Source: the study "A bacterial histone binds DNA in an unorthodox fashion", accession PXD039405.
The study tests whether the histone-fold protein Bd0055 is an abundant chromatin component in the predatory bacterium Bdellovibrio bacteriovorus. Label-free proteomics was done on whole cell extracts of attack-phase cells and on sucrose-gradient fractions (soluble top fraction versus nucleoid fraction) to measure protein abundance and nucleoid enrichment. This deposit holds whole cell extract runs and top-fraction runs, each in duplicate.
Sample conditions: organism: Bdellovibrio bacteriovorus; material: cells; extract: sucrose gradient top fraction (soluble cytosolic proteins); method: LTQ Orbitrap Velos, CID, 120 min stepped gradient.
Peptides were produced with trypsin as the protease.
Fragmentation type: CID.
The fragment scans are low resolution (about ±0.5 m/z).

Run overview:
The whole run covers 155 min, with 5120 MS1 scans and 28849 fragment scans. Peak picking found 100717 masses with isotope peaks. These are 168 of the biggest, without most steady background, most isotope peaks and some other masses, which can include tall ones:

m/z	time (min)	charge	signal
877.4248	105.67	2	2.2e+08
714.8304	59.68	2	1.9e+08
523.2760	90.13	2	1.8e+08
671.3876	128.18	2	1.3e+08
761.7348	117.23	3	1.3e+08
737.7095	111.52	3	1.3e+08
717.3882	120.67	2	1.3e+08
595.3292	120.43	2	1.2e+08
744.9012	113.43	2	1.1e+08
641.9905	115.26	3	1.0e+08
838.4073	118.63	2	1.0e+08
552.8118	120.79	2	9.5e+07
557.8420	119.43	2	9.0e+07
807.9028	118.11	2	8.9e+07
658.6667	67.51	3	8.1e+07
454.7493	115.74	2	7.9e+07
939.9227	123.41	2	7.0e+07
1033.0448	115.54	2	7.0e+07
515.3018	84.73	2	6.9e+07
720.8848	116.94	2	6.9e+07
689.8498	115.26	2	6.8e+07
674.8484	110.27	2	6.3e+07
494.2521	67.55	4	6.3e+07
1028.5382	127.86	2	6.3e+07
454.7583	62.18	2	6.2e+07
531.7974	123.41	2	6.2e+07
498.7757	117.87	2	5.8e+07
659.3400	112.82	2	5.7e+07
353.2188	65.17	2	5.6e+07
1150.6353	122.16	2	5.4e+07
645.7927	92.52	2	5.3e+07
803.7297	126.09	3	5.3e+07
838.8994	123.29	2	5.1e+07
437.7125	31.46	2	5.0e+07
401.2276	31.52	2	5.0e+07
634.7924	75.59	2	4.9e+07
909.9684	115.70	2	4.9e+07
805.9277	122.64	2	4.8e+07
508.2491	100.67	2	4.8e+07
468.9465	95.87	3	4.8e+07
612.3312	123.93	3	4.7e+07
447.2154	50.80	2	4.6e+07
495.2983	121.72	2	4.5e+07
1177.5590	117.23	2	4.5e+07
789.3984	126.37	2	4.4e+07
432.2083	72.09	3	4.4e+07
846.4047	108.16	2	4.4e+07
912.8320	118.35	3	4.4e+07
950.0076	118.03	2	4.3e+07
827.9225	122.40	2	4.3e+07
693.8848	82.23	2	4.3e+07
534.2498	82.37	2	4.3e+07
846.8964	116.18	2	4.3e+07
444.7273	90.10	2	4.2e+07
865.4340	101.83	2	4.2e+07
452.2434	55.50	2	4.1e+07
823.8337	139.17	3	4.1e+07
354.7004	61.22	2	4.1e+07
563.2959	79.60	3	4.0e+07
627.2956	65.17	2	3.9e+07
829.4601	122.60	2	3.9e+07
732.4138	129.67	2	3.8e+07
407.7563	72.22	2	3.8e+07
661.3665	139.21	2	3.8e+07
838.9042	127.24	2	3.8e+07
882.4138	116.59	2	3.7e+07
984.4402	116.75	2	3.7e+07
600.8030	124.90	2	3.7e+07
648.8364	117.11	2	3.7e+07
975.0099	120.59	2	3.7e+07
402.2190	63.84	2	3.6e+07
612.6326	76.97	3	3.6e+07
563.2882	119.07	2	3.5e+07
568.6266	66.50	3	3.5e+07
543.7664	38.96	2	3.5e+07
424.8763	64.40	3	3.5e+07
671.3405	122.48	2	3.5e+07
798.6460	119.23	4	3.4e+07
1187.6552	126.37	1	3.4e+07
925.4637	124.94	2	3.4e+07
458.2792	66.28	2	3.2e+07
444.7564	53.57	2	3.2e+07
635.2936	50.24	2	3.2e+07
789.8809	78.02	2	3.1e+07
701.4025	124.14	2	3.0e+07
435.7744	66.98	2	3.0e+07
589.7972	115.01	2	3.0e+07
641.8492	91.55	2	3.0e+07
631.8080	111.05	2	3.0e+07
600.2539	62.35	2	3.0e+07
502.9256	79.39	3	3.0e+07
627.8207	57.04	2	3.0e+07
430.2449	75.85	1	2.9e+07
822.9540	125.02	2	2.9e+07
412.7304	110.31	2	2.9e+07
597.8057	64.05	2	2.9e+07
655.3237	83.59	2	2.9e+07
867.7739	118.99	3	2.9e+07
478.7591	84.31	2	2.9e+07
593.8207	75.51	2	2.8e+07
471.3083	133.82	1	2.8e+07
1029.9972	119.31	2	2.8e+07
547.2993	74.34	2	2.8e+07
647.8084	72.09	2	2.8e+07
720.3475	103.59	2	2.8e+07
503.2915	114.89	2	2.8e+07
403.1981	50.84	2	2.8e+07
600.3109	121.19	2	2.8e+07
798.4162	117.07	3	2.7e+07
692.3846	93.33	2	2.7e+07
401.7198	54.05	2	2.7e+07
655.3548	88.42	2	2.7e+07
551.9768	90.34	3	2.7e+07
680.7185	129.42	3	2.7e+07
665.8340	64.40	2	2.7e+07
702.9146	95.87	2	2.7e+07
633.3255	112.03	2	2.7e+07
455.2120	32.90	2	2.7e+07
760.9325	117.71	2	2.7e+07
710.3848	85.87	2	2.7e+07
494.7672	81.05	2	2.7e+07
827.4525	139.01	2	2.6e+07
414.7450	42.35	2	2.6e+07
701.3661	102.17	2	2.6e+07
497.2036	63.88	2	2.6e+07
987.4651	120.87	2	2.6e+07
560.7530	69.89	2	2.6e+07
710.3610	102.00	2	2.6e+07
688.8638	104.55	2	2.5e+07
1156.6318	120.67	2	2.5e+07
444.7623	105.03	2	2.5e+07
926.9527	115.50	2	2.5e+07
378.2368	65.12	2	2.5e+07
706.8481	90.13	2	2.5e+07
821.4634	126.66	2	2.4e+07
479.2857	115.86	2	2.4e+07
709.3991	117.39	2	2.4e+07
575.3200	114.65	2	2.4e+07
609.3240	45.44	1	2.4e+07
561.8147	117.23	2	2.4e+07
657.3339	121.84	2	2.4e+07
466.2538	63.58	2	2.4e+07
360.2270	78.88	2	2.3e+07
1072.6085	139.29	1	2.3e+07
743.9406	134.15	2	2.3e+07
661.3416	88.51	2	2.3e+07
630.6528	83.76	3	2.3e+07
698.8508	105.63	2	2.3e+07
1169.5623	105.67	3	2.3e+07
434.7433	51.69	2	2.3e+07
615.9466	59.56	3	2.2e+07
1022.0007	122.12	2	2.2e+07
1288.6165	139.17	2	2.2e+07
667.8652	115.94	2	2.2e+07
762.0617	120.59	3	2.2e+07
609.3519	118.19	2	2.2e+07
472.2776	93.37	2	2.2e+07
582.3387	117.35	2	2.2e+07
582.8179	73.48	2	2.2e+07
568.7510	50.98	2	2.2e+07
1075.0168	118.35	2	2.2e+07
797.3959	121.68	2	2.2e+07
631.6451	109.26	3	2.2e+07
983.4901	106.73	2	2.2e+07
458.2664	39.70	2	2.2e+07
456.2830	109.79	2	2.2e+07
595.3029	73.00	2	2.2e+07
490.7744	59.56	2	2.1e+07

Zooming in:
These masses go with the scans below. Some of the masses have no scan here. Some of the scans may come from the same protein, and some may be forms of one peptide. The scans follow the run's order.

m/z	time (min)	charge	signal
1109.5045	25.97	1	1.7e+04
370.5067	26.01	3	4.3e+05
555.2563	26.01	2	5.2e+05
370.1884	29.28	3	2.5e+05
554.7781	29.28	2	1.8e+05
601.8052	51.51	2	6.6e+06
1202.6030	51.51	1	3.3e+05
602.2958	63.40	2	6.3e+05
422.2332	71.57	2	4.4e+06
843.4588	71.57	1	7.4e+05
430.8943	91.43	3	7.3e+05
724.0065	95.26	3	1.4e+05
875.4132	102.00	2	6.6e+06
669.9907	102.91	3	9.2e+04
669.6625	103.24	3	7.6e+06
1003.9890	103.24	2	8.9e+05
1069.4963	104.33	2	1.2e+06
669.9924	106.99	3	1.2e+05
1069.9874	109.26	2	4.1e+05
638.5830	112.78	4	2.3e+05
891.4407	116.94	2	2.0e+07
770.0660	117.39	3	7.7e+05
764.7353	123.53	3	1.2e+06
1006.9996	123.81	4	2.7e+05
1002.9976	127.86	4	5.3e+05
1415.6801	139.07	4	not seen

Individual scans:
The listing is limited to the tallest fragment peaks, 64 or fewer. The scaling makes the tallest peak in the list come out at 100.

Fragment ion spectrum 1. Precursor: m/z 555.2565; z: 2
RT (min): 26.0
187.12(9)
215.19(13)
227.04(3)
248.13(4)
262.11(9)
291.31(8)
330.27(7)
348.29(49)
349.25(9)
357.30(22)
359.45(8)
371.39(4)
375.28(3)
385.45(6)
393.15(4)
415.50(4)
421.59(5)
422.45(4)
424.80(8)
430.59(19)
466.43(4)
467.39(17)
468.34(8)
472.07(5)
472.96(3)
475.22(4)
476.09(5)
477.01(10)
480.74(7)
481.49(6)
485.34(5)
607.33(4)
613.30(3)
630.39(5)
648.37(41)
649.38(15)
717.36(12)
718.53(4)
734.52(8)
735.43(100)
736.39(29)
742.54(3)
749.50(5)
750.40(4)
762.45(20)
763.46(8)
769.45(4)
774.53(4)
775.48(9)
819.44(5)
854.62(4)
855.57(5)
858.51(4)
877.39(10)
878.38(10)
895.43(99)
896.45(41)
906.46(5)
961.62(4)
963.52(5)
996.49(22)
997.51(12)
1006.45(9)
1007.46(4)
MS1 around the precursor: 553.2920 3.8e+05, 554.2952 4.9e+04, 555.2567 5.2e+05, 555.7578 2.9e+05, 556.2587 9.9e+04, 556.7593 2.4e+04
Proposed sequence: ITC(+57.02)SYHGSGK
Confidence: firm
Explained peaks: 187.12 a2 or y2-NH3 | 215.19 b2 | 291.31 y3 | 330.27 y4-H2O | 348.29 y4 | 357.30 b3-H2O | 375.28 b3 | 467.39 y5-H2O | 485.34 y5 | 607.33 b5-H2O | 630.39 y6-H2O | 648.37 y6 | 649.38 y6 M+1 | 717.36 y7-H2O | 718.53 y7-H2O M+1 | 735.43 y7 | 736.39 y7 M+1 | 762.45 b6 | 763.46 b6 M+1 | 819.44 b7 | 877.39 y8-H2O | 895.43 y8 | 896.45 y8 M+1 | 906.46 b8 | 963.52 b9 | 996.49 y9 | 997.51 y9 M+1

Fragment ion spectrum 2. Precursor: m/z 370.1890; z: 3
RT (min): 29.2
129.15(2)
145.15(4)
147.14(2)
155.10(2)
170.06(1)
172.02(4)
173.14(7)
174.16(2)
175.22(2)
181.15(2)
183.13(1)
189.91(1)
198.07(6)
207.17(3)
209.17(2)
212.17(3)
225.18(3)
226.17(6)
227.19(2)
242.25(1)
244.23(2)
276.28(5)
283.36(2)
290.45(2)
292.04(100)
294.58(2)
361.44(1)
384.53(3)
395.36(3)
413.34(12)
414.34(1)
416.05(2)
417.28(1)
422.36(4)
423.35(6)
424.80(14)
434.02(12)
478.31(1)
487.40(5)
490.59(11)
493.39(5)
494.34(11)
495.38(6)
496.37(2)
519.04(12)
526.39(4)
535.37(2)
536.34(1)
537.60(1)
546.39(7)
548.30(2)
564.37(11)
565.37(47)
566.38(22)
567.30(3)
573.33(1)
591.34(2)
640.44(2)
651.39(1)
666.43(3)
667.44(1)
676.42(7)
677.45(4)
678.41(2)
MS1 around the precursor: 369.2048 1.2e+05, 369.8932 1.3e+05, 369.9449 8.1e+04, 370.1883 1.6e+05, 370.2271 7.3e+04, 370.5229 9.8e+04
Proposed sequence: QNEPNIHTR
Confidence: firm
Explained peaks: 225.18 b2-H2O | 276.28 y2 | 292.04 b5++ | 395.36 y3-H2O | 413.34 y3 | 414.34 y3 M+1 | 424.80 y7-H2O++ | 434.02 y7++ | 490.59 y8++ | 526.39 y4 | 565.37 b5-H2O | 566.38 b5-H2O M+1

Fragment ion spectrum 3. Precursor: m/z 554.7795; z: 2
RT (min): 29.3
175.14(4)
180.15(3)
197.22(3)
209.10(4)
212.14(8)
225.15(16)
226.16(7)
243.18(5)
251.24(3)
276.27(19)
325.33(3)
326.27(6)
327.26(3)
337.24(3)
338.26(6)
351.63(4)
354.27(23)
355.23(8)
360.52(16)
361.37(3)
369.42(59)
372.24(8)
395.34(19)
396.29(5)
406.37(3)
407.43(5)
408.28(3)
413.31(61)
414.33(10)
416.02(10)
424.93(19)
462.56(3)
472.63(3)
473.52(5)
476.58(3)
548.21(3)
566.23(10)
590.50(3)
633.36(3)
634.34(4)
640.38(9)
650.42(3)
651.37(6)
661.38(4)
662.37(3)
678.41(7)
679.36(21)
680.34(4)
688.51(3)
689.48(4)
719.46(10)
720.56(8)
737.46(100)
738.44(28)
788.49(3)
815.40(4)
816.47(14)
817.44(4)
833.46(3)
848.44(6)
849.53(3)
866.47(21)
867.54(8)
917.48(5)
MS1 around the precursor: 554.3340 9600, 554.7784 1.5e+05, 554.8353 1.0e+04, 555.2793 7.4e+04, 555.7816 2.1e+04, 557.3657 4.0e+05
Proposed sequence: QNEPNIHTR
Confidence: firm
Explained peaks: 175.14 y1 | 225.15 b2-H2O | 243.18 b2 | 276.27 y2 | 354.27 b3-H2O | 369.42 y6++ | 372.24 b3 | 395.34 y3-H2O | 413.31 y3 | 414.33 y3 M+1 | 424.93 y7-H2O++ | 566.23 b5-NH3 | 640.38 y5 | 678.41 b6-H2O | 679.36 b6-NH3 | 680.34 b6-NH3 M+1 | 719.46 y6-H2O | 737.46 y6 | 738.44 y6 M+1 | 815.40 b7-H2O | 816.47 b7-NH3 | 817.44 b7-NH3 M+1 | 833.46 b7 | 848.44 y7-H2O | 866.47 y7 | 867.54 y7 M+1 | 917.48 b8-NH3

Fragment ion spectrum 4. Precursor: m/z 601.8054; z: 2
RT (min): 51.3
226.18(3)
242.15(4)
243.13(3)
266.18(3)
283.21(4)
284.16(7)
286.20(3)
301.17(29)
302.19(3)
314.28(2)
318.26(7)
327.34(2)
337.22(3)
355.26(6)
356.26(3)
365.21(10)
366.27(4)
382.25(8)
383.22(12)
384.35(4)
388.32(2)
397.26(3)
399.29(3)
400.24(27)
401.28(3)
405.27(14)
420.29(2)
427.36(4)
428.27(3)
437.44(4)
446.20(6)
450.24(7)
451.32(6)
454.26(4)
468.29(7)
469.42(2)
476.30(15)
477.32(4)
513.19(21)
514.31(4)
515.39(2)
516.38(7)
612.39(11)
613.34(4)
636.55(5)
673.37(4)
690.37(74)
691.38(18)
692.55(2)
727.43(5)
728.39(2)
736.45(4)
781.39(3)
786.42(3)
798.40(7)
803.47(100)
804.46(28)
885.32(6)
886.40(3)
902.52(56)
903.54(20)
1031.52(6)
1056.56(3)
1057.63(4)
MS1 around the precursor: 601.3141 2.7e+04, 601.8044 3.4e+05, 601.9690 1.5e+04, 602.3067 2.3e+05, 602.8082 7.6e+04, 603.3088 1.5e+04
Proposed sequence: NGEVLVDASGNK
Confidence: firm
Explained peaks: 283.21 b3-H2O | 284.16 b3-NH3 | 301.17 b3 | 318.26 y3 | 382.25 b4-H2O | 383.22 b4-NH3 | 384.35 b4-NH3 M+1 | 388.32 y4-NH3 | 400.24 b4 | 401.28 b4 M+1 | 405.27 y4 | 476.30 y5 | 477.32 y5 M+1 | 513.19 b5 | 514.31 b5 M+1 | 612.39 b6 | 613.34 b6 M+1 | 673.37 y7-NH3 | 690.37 y7 | 691.38 y7 M+1 | 727.43 b7 | 728.39 b7 M+1 | 781.39 b8-NH3 | 786.42 y8-NH3 | 798.40 b8 | 803.47 y8 | 804.46 y8 M+1 | 902.52 y9 | 903.54 y9 M+1 | 1031.52 y10 | 1056.56 b11

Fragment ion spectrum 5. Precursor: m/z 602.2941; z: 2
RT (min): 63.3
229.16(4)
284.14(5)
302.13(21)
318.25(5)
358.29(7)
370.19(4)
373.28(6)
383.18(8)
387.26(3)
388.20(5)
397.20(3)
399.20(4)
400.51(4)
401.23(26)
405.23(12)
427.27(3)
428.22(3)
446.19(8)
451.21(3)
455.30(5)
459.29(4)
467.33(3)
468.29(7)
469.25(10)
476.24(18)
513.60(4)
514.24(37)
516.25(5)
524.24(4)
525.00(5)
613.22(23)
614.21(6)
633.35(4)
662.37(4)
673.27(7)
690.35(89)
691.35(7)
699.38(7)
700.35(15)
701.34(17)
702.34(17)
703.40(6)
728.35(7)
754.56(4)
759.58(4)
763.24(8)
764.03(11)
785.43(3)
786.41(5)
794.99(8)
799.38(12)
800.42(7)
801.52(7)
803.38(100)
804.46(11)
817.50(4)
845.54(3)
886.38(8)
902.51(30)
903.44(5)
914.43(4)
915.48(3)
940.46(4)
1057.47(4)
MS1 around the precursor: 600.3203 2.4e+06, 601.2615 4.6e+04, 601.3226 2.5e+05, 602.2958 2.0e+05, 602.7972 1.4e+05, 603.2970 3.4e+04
Relative to scan 4, the neutral mass is about 0.98 Da heavier. The peaks in common include that scan's y3, y4, y5, y7, y8 and y9.
Proposed sequence: N(+0.98)GEVLVDASGNK
Confidence: firm
Explained peaks: 284.14 b3-H2O | 302.13 b3 | 318.25 y3 | 383.18 b4-H2O | 387.26 y4-H2O | 388.20 y4-NH3 | 401.23 b4 | 405.23 y4 | 459.29 y5-NH3 | 476.24 y5 | 514.24 b5 | 516.25 y10++ | 613.22 b6 | 614.21 b6 M+1 | 690.35 y7 | 691.35 y7 M+1 | 700.35 a7 | 728.35 b7 | 785.43 y8-H2O | 786.41 y8-NH3 | 799.38 b8 | 800.42 b8 M+1 | 803.38 y8 | 804.46 y8 M+1 | 886.38 b9 | 902.51 y9 | 903.44 y9 M+1 | 1057.47 b11

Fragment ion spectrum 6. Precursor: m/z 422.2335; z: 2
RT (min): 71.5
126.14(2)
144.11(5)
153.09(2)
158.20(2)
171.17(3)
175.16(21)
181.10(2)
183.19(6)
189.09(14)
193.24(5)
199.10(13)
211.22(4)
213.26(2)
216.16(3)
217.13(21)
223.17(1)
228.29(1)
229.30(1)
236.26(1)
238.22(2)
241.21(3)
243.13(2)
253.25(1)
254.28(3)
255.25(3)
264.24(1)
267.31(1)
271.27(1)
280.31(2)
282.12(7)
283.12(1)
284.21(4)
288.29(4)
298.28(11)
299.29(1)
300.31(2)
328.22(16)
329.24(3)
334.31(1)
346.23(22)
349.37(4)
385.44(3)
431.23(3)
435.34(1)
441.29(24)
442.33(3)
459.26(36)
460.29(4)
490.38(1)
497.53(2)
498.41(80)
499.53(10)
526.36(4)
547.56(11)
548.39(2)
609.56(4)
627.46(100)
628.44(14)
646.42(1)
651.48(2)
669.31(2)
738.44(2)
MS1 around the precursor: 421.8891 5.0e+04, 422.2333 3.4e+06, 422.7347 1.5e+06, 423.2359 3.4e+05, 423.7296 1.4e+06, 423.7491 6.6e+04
Proposed sequence: DTELPIR
Confidence: firm
Explained peaks: 158.20 y1-NH3 | 175.16 y1 | 189.09 a2 | 199.10 b2-H2O | 217.13 b2 | 288.29 y2 | 328.22 b3-H2O | 346.23 b3 | 385.44 y3 | 431.23 a4 | 441.29 b4-H2O | 442.33 b4-H2O M+1 | 459.26 b4 | 460.29 b4 M+1 | 498.41 y4 | 499.53 y4 M+1 | 609.56 y5-H2O | 627.46 y5 | 628.44 y5 M+1

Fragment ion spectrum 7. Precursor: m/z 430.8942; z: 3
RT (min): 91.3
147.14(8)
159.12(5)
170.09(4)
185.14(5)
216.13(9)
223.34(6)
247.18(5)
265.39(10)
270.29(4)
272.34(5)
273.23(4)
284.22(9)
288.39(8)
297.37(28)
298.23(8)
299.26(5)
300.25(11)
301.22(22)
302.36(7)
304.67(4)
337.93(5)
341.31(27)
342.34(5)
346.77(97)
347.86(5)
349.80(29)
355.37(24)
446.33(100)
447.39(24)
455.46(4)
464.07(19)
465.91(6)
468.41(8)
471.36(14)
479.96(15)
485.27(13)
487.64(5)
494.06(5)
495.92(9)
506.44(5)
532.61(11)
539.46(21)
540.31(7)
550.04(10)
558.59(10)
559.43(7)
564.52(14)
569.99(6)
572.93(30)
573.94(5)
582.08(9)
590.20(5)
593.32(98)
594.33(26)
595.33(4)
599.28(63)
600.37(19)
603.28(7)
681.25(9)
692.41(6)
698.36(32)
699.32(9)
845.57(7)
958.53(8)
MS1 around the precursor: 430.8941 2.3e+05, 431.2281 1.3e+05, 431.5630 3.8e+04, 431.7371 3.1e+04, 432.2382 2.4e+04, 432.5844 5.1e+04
Proposed sequence: YHIANVM(+15.99)LWK
Confidence: good
Not ruled out: YHIANVM(+15.99)IWK (speculative)
These differ only by I and L, which have the same mass.
Explained peaks under the best match: 147.14 y1 | 159.12 imm(W) | 297.37 y4++ | 300.25 b5++ | 301.22 b2 | 346.77 y5++ | 349.80 b6++ | 446.33 y3 | 447.39 y3 M+1 | 479.96 b8++ | 485.27 b4 | 495.92 y8++ | 564.52 y9++ | 572.93 b9++ | 593.32 y4 | 594.33 y4 M+1 | 599.28 b5 | 600.37 b5 M+1 | 692.41 y5 | 698.36 b6 | 699.32 b6 M+1 | 958.53 b8

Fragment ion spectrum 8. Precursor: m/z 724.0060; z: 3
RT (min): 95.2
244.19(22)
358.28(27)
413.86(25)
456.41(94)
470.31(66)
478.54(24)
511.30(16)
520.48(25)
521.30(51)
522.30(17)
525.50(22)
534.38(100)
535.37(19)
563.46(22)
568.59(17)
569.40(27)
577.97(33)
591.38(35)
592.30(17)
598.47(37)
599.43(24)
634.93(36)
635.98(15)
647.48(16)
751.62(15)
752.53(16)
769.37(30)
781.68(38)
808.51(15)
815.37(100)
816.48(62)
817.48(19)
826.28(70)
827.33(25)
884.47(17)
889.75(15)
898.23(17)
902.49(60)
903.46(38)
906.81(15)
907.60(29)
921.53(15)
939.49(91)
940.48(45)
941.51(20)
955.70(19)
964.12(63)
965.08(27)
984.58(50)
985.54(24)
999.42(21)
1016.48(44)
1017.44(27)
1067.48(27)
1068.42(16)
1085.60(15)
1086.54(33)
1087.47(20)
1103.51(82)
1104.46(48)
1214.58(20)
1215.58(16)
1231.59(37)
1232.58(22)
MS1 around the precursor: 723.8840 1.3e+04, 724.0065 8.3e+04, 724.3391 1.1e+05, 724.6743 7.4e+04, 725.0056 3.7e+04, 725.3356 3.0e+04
Proposed sequence: PSSHSLC(+57.02)GIQSNSFFYNPK
Confidence: firm
Explained peaks: 244.19 y2 | 358.28 y3 | 413.86 b8++ | 470.31 b9++ | 521.30 y4 | 522.30 y4 M+1 | 525.50 b10-H2O++ | 534.38 b10++ | 577.97 b11++ | 634.93 b12++ | 769.37 b7 | 781.68 y13++ | 815.37 y6 | 816.48 y6 M+1 | 826.28 b8 | 827.33 b8 M+1 | 884.47 y7-H2O | 902.49 y7 | 903.46 y7 M+1 | 906.81 b16++ | 939.49 b9 | 940.48 b9 M+1 | 964.12 b17++ | 1016.48 y8 | 1017.44 y8 M+1 | 1067.48 b10 | 1068.42 b10 M+1 | 1103.51 y9 | 1104.46 y9 M+1 | 1214.58 y10-NH3 | 1215.58 y10-NH3 M+1 | 1231.59 y10 | 1232.58 y10 M+1

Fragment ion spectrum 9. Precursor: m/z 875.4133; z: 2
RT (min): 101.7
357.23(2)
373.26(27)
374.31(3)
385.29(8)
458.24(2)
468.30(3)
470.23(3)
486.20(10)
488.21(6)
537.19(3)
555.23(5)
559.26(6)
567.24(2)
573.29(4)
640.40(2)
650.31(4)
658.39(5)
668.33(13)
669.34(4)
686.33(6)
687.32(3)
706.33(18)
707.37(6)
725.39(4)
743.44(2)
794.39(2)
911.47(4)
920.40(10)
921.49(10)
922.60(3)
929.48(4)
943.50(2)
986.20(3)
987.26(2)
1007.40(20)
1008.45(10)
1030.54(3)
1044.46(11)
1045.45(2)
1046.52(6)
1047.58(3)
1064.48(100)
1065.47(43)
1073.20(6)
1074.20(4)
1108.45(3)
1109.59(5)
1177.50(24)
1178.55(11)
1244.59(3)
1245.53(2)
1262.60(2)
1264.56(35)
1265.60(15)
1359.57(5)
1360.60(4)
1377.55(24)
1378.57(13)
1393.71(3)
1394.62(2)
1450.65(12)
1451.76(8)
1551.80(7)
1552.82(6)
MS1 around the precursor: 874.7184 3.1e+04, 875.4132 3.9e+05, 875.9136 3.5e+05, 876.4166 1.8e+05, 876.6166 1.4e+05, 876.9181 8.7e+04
Proposed sequence: TPTGESIGSVDFADPEK
Confidence: firm
Explained peaks: 357.23 b4 | 373.26 y3 | 374.31 y3 M+1 | 458.24 a5 | 468.30 b5-H2O | 470.23 y4-H2O | 486.20 b5 | 488.21 y4 | 555.23 b6-H2O | 559.26 y5 | 573.29 b6 | 658.39 a7 | 668.33 b7-H2O | 686.33 b7 | 687.32 b7 M+1 | 706.33 y6 | 707.37 y6 M+1 | 725.39 b8-H2O | 743.44 b8 | 911.47 b10-H2O | 920.40 y8 | 929.48 b10 | 1007.40 y9 | 1008.45 y9 M+1 | 1044.46 b11 | 1045.45 b11 M+1 | 1046.52 y10-H2O | 1047.58 y10-H2O M+1 | 1064.48 y10 | 1065.47 y10 M+1 | 1177.50 y11 | 1178.55 y11 M+1 | 1244.59 b13-H2O | 1245.53 b13-H2O M+1 | 1262.60 b13 | 1264.56 y12 | 1265.60 y12 M+1 | 1359.57 b14-H2O | 1360.60 b14-H2O M+1 | 1377.55 b14 | 1378.57 b14 M+1 | 1393.71 y13 | 1394.62 y13 M+1 | 1450.65 y14 | 1451.76 y14 M+1 | 1551.80 y15 | 1552.82 y15 M+1

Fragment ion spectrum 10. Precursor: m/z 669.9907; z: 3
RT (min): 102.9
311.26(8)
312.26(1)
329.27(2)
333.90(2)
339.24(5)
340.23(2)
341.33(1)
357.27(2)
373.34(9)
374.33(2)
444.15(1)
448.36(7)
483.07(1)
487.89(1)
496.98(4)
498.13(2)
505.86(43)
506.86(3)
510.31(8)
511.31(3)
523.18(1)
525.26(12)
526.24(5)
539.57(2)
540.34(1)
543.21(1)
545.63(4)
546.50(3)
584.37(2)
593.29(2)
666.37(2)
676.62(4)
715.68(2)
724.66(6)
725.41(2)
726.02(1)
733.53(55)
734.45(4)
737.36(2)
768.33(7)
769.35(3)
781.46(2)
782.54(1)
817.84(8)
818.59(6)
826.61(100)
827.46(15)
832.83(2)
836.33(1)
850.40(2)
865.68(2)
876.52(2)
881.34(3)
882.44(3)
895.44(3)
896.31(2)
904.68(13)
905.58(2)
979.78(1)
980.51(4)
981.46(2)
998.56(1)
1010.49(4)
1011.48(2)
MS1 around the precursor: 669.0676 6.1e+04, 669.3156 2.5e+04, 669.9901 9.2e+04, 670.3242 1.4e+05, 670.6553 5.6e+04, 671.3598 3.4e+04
Proposed sequence: EAGVWNELVN(+0.98)NDGVHPTR
Confidence: fair
Not ruled out: EAGVWNELVNN(+0.98)DGVHPTR (speculative)
The site of the modification is ambiguous.
Explained peaks under the best match: 333.90 y6++ | 339.24 b4-H2O | 357.27 b4 | 373.34 y3 | 374.33 y3 M+1 | 505.86 y9++ | 510.31 y4 | 511.31 y4 M+1 | 525.26 b5-H2O | 526.24 b5-H2O M+1 | 676.62 y12++ | 733.53 y13++ | 768.33 b7-H2O | 818.59 b15++ | 826.61 y14++ | 881.34 b8-H2O | 895.44 y8 | 896.31 y8 M+1 | 904.68 y16++ | 980.51 b9-H2O | 981.46 b9-H2O M+1 | 1010.49 y9 | 1011.48 y9 M+1

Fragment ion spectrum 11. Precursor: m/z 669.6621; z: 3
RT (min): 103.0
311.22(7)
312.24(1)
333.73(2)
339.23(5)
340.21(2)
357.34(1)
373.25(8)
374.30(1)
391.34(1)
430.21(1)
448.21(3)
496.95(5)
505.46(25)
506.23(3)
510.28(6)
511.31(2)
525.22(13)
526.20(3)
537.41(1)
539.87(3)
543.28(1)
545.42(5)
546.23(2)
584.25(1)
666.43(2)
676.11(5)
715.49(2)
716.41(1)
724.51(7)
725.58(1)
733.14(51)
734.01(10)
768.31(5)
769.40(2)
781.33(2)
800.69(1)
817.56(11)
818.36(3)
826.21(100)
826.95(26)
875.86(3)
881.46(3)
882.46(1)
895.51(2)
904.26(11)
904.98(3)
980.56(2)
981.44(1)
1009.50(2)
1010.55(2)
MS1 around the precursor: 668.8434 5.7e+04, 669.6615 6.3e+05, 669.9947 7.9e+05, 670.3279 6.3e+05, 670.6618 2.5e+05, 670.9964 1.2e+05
Proposed sequence: EAGVWNELVNNDGVHPTR
Confidence: firm
Explained peaks: 339.23 b4-H2O | 373.25 y3 | 374.30 y3 M+1 | 448.21 y8++ | 505.46 y9++ | 510.28 y4 | 511.31 y4 M+1 | 525.22 b5-H2O | 526.20 b5-H2O M+1 | 676.11 y12++ | 733.14 y13++ | 768.31 b7-H2O | 769.40 b7-H2O M+1 | 826.21 y14++ | 881.46 b8-H2O | 882.46 b8-H2O M+1 | 895.51 y8 | 904.26 y16++

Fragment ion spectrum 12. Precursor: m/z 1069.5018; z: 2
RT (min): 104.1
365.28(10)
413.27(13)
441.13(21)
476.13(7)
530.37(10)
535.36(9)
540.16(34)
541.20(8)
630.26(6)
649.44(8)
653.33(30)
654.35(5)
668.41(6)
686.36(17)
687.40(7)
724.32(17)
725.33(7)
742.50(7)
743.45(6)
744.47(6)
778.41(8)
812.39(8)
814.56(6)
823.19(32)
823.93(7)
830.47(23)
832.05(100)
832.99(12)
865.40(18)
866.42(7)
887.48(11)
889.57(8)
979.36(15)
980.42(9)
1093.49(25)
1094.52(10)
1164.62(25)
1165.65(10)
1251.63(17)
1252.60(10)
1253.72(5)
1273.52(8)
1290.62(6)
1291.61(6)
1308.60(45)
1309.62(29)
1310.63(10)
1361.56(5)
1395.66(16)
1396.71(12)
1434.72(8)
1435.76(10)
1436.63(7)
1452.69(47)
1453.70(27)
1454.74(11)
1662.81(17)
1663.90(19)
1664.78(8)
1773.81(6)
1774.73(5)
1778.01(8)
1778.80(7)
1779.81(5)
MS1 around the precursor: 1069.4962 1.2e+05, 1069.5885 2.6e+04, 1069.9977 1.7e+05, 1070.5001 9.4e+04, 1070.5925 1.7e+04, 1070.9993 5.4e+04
Proposed sequence: TVC(+57.02)DPLGSGSANNSENGLFAK
Confidence: firm
Explained peaks: 365.28 y3 | 476.13 b4 | 535.36 y5 | 649.44 y6 | 668.41 b6-H2O | 686.36 b6 | 687.40 b6 M+1 | 778.41 y7 | 812.39 b8-H2O | 823.19 y17-H2O++ | 830.47 b8 | 832.05 y17++ | 865.40 y8 | 866.42 y8 M+1 | 887.48 b9 | 889.57 y18++ | 979.36 y9 | 980.42 y9 M+1 | 1093.49 y10 | 1094.52 y10 M+1 | 1164.62 y11 | 1165.65 y11 M+1 | 1251.63 y12 | 1252.60 y12 M+1 | 1273.52 b13 | 1290.62 y13-H2O | 1308.60 y13 | 1309.62 y13 M+1 | 1395.66 y14 | 1396.71 y14 M+1 | 1434.72 y15-H2O | 1452.69 y15 | 1453.70 y15 M+1 | 1662.81 y17 | 1663.90 y17 M+1 | 1773.81 b18 | 1774.73 b18 M+1

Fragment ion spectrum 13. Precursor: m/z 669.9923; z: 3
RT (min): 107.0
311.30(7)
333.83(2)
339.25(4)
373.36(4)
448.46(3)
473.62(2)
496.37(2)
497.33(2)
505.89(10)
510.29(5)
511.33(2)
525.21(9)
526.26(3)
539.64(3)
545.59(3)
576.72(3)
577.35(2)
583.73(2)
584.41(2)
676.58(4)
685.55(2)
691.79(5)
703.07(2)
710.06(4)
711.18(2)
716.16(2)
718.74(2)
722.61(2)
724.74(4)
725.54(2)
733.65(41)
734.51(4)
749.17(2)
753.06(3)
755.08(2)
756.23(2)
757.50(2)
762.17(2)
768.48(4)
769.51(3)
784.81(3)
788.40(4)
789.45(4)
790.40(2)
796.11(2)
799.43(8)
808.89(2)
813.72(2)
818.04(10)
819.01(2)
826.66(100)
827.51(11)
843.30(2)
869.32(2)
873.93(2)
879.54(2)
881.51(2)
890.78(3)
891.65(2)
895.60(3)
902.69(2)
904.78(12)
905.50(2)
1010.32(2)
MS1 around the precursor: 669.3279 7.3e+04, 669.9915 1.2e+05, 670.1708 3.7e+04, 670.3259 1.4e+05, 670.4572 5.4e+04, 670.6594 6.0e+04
Relative to scan 11, this peptide measures about 0.99 Da heavier. Recurring here: scan 11's y3, y4, y9++, y12++ and y14++.
Proposed sequence: EAGVWNELVN(+0.98)NDGVHPTR
Confidence: fair
Not ruled out: EAGVWNELVNN(+0.98)DGVHPTR (speculative)
The site of the modification is ambiguous.
Explained peaks under the best match: 339.25 b4-H2O | 373.36 y3 | 505.89 y9++ | 510.29 y4 | 525.21 b5-H2O | 526.26 b5-H2O M+1 | 676.58 y12++ | 733.65 y13++ | 826.66 y14++ | 881.51 b8-H2O | 904.78 y16++

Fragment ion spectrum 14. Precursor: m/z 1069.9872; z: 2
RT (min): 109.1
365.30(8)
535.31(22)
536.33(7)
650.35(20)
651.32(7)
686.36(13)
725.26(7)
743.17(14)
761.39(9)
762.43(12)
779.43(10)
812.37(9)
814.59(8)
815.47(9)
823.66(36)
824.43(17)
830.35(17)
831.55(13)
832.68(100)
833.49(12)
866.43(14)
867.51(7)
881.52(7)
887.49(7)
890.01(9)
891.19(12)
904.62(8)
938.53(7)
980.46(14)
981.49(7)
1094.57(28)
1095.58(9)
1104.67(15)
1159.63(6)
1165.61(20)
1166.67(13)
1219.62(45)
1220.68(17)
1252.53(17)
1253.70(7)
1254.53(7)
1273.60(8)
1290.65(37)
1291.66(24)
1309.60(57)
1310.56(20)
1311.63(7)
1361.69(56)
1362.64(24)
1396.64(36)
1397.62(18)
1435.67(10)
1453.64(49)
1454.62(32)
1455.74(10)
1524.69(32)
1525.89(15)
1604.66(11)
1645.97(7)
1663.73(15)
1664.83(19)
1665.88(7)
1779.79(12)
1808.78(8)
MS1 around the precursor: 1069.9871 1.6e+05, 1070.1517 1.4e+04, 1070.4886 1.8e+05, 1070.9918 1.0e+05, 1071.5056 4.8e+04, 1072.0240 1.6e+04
Relative to scan 12, the neutral mass is about 0.97 Da heavier. The peaks in common include that scan's b6, b8, b9, b13, y3, y5 and y18++.
Proposed sequence: TVC(+57.02)DPLGSGSANNSEN(+0.98)GLFAK
Confidence: firm
Explained peaks: 365.30 y3 | 535.31 y5 | 536.33 y5 M+1 | 650.35 y6 | 651.32 y6 M+1 | 686.36 b6 | 725.26 b7-H2O | 761.39 y7-H2O | 762.43 y7-NH3 | 779.43 y7 | 812.37 b8-H2O | 830.35 b8 | 832.68 y17++ | 866.43 y8 | 867.51 y8 M+1 | 887.49 b9 | 890.01 y18++ | 980.46 y9 | 981.49 y9 M+1 | 1094.57 y10 | 1095.58 y10 M+1 | 1159.63 b12 | 1165.61 y11 | 1166.67 y11 M+1 | 1252.53 y12 | 1253.70 y12 M+1 | 1273.60 b13 | 1309.60 y13 | 1310.56 y13 M+1 | 1396.64 y14 | 1397.62 y14 M+1 | 1435.67 y15-H2O | 1453.64 y15 | 1454.62 y15 M+1 | 1604.66 b16 | 1645.97 y17-H2O | 1663.73 y17 | 1664.83 y17 M+1

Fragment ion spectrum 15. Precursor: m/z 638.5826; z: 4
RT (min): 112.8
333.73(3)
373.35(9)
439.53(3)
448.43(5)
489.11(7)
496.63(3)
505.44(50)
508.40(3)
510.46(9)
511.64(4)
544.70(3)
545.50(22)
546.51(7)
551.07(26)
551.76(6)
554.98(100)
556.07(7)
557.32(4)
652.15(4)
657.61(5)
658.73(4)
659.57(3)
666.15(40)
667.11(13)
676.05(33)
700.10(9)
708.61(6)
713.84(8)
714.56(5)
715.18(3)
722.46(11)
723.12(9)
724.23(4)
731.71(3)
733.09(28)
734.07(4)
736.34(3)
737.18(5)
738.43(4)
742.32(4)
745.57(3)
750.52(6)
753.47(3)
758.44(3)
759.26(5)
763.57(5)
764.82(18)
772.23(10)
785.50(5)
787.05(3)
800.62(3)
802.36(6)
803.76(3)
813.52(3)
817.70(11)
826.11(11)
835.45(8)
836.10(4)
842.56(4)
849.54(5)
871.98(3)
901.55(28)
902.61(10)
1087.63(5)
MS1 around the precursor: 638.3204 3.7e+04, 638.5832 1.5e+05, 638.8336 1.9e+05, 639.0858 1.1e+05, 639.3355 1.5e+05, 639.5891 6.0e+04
Relative to scan 11, the neutral mass is about 544.34 Da heavier. Shared peaks include scan 11's y3, y4, y9++, y12++, y13++ and y14++.
Proposed sequence: LFVK(+57.02)EAGVWNELVNNDGVHPTR
Confidence: fair
Explained peaks: 373.35 y3 | 505.44 y9++ | 510.46 y4 | 511.64 y4 M+1 | 545.50 b4 | 546.51 b4 M+1 | 551.07 y14+++ | 554.98 y10++ | 666.15 b11++ | 676.05 y12++ | 713.84 b12-H2O++ or b12-NH3++ | 722.46 b12++ | 733.09 y13++ | 745.57 b6 | 764.82 y20+++ | 772.23 b13++ | 785.50 b7-NH3 | 826.11 y14++ | 901.55 b8 | 902.61 b8 M+1

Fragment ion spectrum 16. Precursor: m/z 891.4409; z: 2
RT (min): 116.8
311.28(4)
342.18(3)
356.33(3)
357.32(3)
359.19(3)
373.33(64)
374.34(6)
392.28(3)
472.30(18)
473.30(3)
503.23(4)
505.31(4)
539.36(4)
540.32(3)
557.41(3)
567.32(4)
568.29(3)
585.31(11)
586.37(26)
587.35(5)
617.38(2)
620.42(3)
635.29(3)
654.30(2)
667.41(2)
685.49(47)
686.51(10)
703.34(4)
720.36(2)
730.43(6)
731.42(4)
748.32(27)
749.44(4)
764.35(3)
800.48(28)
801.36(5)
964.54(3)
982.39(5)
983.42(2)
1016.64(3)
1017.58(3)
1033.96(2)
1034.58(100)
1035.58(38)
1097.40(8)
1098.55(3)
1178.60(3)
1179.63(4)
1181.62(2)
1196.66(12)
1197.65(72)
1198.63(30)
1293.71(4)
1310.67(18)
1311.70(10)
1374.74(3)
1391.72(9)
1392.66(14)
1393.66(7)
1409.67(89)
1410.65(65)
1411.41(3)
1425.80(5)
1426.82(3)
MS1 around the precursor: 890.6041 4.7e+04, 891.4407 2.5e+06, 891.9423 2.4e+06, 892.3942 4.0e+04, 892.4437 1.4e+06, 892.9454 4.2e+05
Proposed sequence: LDQDLYFSDVNVPTR
Confidence: firm
Explained peaks: 356.33 y3-NH3 | 373.33 y3 | 374.34 y3 M+1 | 472.30 b4 or y4 | 557.41 a5 | 567.32 b5-H2O | 585.31 b5 | 586.37 y5 | 587.35 y5 M+1 | 667.41 y6-H2O | 685.49 y6 | 686.51 y6 M+1 | 720.36 a6 | 730.43 b6-H2O | 748.32 b6 | 749.44 b6 M+1 | 800.48 y7 | 801.36 y7 M+1 | 964.54 b8-H2O | 982.39 b8 | 983.42 b8 M+1 | 1016.64 y9-H2O | 1034.58 y9 | 1035.58 y9 M+1 | 1097.40 b9 | 1098.55 b9 M+1 | 1178.60 b10-H2O | 1196.66 b10 | 1197.65 y10 | 1198.63 y10 M+1 | 1310.67 b11 or y11 | 1391.72 b12-H2O | 1392.66 b12-NH3 | 1393.66 b12-NH3 M+1 | 1409.67 b12 | 1410.65 b12 M+1 | 1425.80 y12 | 1426.82 y12 M+1

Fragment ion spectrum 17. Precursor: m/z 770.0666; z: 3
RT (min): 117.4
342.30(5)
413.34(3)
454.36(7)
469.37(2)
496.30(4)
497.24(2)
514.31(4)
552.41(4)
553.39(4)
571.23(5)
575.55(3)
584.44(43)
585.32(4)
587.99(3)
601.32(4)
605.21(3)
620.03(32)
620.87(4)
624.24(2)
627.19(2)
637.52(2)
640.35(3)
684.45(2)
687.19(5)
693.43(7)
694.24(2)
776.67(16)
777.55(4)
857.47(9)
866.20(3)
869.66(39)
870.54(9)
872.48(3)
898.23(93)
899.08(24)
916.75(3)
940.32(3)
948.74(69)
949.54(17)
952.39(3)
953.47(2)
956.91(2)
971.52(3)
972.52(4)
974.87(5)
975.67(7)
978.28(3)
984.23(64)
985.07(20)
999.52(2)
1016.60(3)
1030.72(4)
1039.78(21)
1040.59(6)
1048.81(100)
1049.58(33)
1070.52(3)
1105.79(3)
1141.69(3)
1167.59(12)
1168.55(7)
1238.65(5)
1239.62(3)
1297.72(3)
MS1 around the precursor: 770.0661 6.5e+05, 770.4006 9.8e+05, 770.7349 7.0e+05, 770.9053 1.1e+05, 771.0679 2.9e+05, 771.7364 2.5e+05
Proposed sequence: VLEATGWDVVAPANFHM(+15.99)PPLK
Confidence: firm
Explained peaks: 342.30 b3 | 413.34 b4 | 454.36 y4 | 496.30 b5-H2O | 514.31 b5 | 584.44 y10++ | 601.32 y5 | 620.03 y11++ or b12++ | 776.67 y14++ | 869.66 y15++ | 872.48 b8 | 898.23 y16++ | 948.74 y17++ | 971.52 b9 | 984.23 y18++ | 999.52 y8 | 1039.78 y19-H2O++ | 1048.81 y19++ | 1141.69 b11 | 1167.59 y10 | 1168.55 y10 M+1

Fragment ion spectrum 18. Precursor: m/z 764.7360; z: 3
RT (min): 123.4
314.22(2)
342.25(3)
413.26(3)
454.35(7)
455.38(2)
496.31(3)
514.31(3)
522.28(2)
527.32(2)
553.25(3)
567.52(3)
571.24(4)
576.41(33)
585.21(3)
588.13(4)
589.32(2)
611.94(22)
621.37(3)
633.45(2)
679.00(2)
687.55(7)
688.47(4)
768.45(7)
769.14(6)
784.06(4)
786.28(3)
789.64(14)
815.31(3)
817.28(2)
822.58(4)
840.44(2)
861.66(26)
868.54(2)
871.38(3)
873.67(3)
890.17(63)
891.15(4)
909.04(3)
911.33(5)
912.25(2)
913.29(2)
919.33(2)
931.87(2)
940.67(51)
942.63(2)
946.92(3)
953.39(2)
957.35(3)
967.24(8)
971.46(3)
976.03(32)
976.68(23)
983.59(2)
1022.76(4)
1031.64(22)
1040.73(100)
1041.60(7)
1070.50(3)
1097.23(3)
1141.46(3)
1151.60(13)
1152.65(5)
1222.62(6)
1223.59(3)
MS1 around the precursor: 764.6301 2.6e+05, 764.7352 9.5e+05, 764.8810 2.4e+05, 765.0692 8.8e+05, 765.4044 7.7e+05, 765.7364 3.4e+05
Against scan 17, this peptide measures about 15.99 Da lighter. The peaks in common include that scan's b3, b4, b5, b9, b11 and y4. Moved by the same mass, divided by the ion's charge: that scan's y5 to 585.21, y8 to 983.59, y10 to 1151.60, y10++ to 576.41, y14++ to 768.45.
Proposed sequence: VLEATGWDVVAPANFHMPPLK
Confidence: firm
Explained peaks: 314.22 a3 | 342.25 b3 | 413.26 b4 | 454.35 y4 | 455.38 y4 M+1 | 496.31 b5-H2O | 514.31 b5 | 553.25 b6-H2O | 576.41 y10++ | 585.21 y5 | 611.94 y11++ | 768.45 y14++ | 861.66 y15++ | 890.17 y16++ | 940.67 y17++ | 967.24 y18-H2O++ | 971.46 b9 | 976.03 y18++ | 983.59 y8 | 1031.64 y19-H2O++ | 1040.73 y19++ | 1070.50 b10 | 1097.23 y20++ | 1141.46 b11 | 1151.60 y10 | 1152.65 y10 M+1 | 1222.62 y11 | 1223.59 y11 M+1

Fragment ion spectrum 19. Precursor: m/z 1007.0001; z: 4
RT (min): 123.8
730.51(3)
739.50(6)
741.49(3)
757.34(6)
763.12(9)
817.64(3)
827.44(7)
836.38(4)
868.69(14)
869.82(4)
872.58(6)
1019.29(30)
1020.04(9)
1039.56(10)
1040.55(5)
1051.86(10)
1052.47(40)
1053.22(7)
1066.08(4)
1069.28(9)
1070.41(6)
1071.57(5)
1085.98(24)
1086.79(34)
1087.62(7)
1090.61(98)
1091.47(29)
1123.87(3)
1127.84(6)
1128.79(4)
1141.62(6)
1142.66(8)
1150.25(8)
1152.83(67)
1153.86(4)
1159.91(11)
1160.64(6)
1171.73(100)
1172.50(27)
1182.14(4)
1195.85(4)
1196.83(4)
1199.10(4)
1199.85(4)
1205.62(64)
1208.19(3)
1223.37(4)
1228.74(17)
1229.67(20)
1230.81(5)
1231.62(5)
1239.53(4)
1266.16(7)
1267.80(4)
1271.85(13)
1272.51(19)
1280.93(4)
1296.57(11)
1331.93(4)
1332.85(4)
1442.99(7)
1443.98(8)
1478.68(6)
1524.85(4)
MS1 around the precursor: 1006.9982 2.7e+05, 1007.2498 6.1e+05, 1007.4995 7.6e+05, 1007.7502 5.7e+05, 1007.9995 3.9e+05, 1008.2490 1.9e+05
Proposed sequence: VLEATGWDVVAPANFHM(+15.99)PPLKPNPC(+57.02)VEPDFAISDFK
Confidence: good
Explained peaks: 757.34 b7 | 763.12 y13++ | 827.44 y7 | 868.69 y15++ | 872.58 b8 | 1039.56 y9 | 1040.55 y9 M+1 | 1051.86 y28+++ | 1085.98 y19++ | 1090.61 y29+++ | 1141.62 b11 | 1159.91 y20++ | 1267.80 y11 | 1271.85 y34+++ | 1524.85 y13

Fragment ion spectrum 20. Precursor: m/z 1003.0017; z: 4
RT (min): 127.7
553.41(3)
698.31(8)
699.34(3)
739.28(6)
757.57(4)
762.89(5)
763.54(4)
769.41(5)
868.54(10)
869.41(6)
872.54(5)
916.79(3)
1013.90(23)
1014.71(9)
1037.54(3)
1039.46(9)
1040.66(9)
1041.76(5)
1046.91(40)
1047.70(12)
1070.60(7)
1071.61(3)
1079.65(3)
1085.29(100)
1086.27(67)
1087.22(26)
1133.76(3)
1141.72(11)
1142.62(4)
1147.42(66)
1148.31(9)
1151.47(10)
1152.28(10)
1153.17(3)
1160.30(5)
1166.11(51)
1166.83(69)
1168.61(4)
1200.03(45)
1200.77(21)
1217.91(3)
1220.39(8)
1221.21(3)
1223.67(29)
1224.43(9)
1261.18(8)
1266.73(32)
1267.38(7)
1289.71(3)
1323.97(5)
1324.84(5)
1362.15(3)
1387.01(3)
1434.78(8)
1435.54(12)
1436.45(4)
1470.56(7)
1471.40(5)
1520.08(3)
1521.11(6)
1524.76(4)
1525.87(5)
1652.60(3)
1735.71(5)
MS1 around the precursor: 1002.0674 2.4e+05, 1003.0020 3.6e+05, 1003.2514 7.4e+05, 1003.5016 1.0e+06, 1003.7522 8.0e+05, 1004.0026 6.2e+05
Compared with scan 19, this peptide measures about 15.99 Da lighter. The peaks in common include that scan's b7, b8, b11, y9, y13, y13++ and y15++. Moved by the same mass, divided by the ion's charge: that scan's y28+++ to 1046.91, y29+++ to 1085.29, y34+++ to 1266.73.
Proposed sequence: VLEATGWDVVAPANFHMPPLKPNPC(+57.02)VEPDFAISDFK
Confidence: firm
Explained peaks: 553.41 b6-H2O | 739.28 b7-H2O | 757.57 b7 | 762.89 y13++ | 868.54 y15++ | 872.54 b8 | 1013.90 y27+++ | 1037.54 y18++ | 1039.46 y9 | 1046.91 y28+++ | 1070.60 b10 | 1071.61 b10 M+1 | 1085.29 y29+++ | 1141.72 b11 | 1142.62 b11 M+1 | 1151.47 y20++ or y10-NH3 | 1166.11 y31+++ | 1168.61 y10 | 1200.03 y32+++ | 1220.39 y21++ | 1223.67 y33+++ | 1266.73 y34+++ | 1434.78 y25++ | 1470.56 y26++ | 1520.08 y27++ | 1524.76 y13 | 1735.71 y15

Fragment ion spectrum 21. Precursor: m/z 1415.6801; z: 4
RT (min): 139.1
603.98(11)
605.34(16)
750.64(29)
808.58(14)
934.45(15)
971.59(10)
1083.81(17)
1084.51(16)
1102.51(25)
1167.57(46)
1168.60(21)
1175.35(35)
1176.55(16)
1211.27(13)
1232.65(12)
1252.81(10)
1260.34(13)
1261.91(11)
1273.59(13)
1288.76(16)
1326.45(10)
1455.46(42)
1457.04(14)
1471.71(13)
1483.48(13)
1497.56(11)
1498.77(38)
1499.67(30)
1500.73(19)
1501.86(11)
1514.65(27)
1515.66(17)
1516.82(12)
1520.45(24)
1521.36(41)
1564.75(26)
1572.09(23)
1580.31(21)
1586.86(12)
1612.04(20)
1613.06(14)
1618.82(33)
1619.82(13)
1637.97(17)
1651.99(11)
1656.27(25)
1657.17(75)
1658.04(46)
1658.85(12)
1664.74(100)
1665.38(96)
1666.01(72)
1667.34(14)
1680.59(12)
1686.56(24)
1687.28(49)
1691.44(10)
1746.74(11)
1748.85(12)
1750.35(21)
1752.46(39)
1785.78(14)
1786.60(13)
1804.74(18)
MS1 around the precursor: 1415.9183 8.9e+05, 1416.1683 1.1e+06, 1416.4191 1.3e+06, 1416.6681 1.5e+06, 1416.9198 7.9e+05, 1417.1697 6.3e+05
Proposed sequence: unassigned

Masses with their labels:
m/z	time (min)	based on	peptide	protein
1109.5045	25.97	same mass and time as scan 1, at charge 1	ITC(+57.02)SYHGSGK	PA14 domain-containing protein (Q6MIH4)
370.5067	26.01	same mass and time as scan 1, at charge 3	ITC(+57.02)SYHGSGK	PA14 domain-containing protein (Q6MIH4)
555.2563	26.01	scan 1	ITC(+57.02)SYHGSGK	PA14 domain-containing protein (Q6MIH4)
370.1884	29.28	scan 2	QNEPNIHTR	PA14 domain-containing protein (Q6MIH4)
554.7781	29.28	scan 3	QNEPNIHTR	PA14 domain-containing protein (Q6MIH4)
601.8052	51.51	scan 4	NGEVLVDASGNK	PA14 domain-containing protein (Q6MIH4)
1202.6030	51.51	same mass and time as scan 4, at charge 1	NGEVLVDASGNK	PA14 domain-containing protein (Q6MIH4)
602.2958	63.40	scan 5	N(+0.98)GEVLVDASGNK	PA14 domain-containing protein (Q6MIH4)
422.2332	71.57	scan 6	DTELPIR	PA14 domain-containing protein (Q6MIH4)
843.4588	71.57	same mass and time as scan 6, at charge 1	DTELPIR	PA14 domain-containing protein (Q6MIH4)
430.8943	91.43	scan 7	YHIANVM(+15.99)LWK	PA14 domain-containing protein (Q6MIH4)
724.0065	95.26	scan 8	PSSHSLC(+57.02)GIQSNSFFYNPK	PA14 domain-containing protein (Q6MIH4)
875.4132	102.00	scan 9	TPTGESIGSVDFADPEK	PA14 domain-containing protein (Q6MIH4)
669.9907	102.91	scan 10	EAGVWNELVN(+0.98)NDGVHPTR (site uncertain)	PA14 domain-containing protein (Q6MIH4)
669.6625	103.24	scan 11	EAGVWNELVNNDGVHPTR	PA14 domain-containing protein (Q6MIH4)
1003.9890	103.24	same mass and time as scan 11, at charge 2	EAGVWNELVNNDGVHPTR	PA14 domain-containing protein (Q6MIH4)
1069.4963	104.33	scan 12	TVC(+57.02)DPLGSGSANNSENGLFAK	PA14 domain-containing protein (Q6MIH4)
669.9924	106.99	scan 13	EAGVWNELVN(+0.98)NDGVHPTR (site uncertain)	PA14 domain-containing protein (Q6MIH4)
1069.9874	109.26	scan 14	TVC(+57.02)DPLGSGSANNSEN(+0.98)GLFAK	PA14 domain-containing protein (Q6MIH4)
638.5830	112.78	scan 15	LFVK(+57.02)EAGVWNELVNNDGVHPTR (uncertain)	PA14 domain-containing protein (Q6MIH4), if the peptide is right
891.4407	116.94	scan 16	LDQDLYFSDVNVPTR	PA14 domain-containing protein (Q6MIH4)
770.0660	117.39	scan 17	VLEATGWDVVAPANFHM(+15.99)PPLK	PA14 domain-containing protein (Q6MIH4)
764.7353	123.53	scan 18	VLEATGWDVVAPANFHMPPLK	PA14 domain-containing protein (Q6MIH4)
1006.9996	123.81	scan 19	VLEATGWDVVAPANFHM(+15.99)PPLKPNPC(+57.02)VEPDFAISDFK	PA14 domain-containing protein (Q6MIH4)
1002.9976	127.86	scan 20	VLEATGWDVVAPANFHMPPLKPNPC(+57.02)VEPDFAISDFK	PA14 domain-containing protein (Q6MIH4)
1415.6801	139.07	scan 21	not assigned	-

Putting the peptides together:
- Scans 1, 2, 3, 4, 5, 6, 7, 8, 9, 10, 11, 12, 13, 14, 16, 17, 18, 19 and 20: 12 peptides of PA14 domain-containing protein (Bd3184, Q6MIH4). These scans cover residues 21-29, 35-82, 107-121, 131-142, 182-199, 212-218, 227-236, 247-265 and 275-310 of its 392 residues. Scan 15 may belong here too.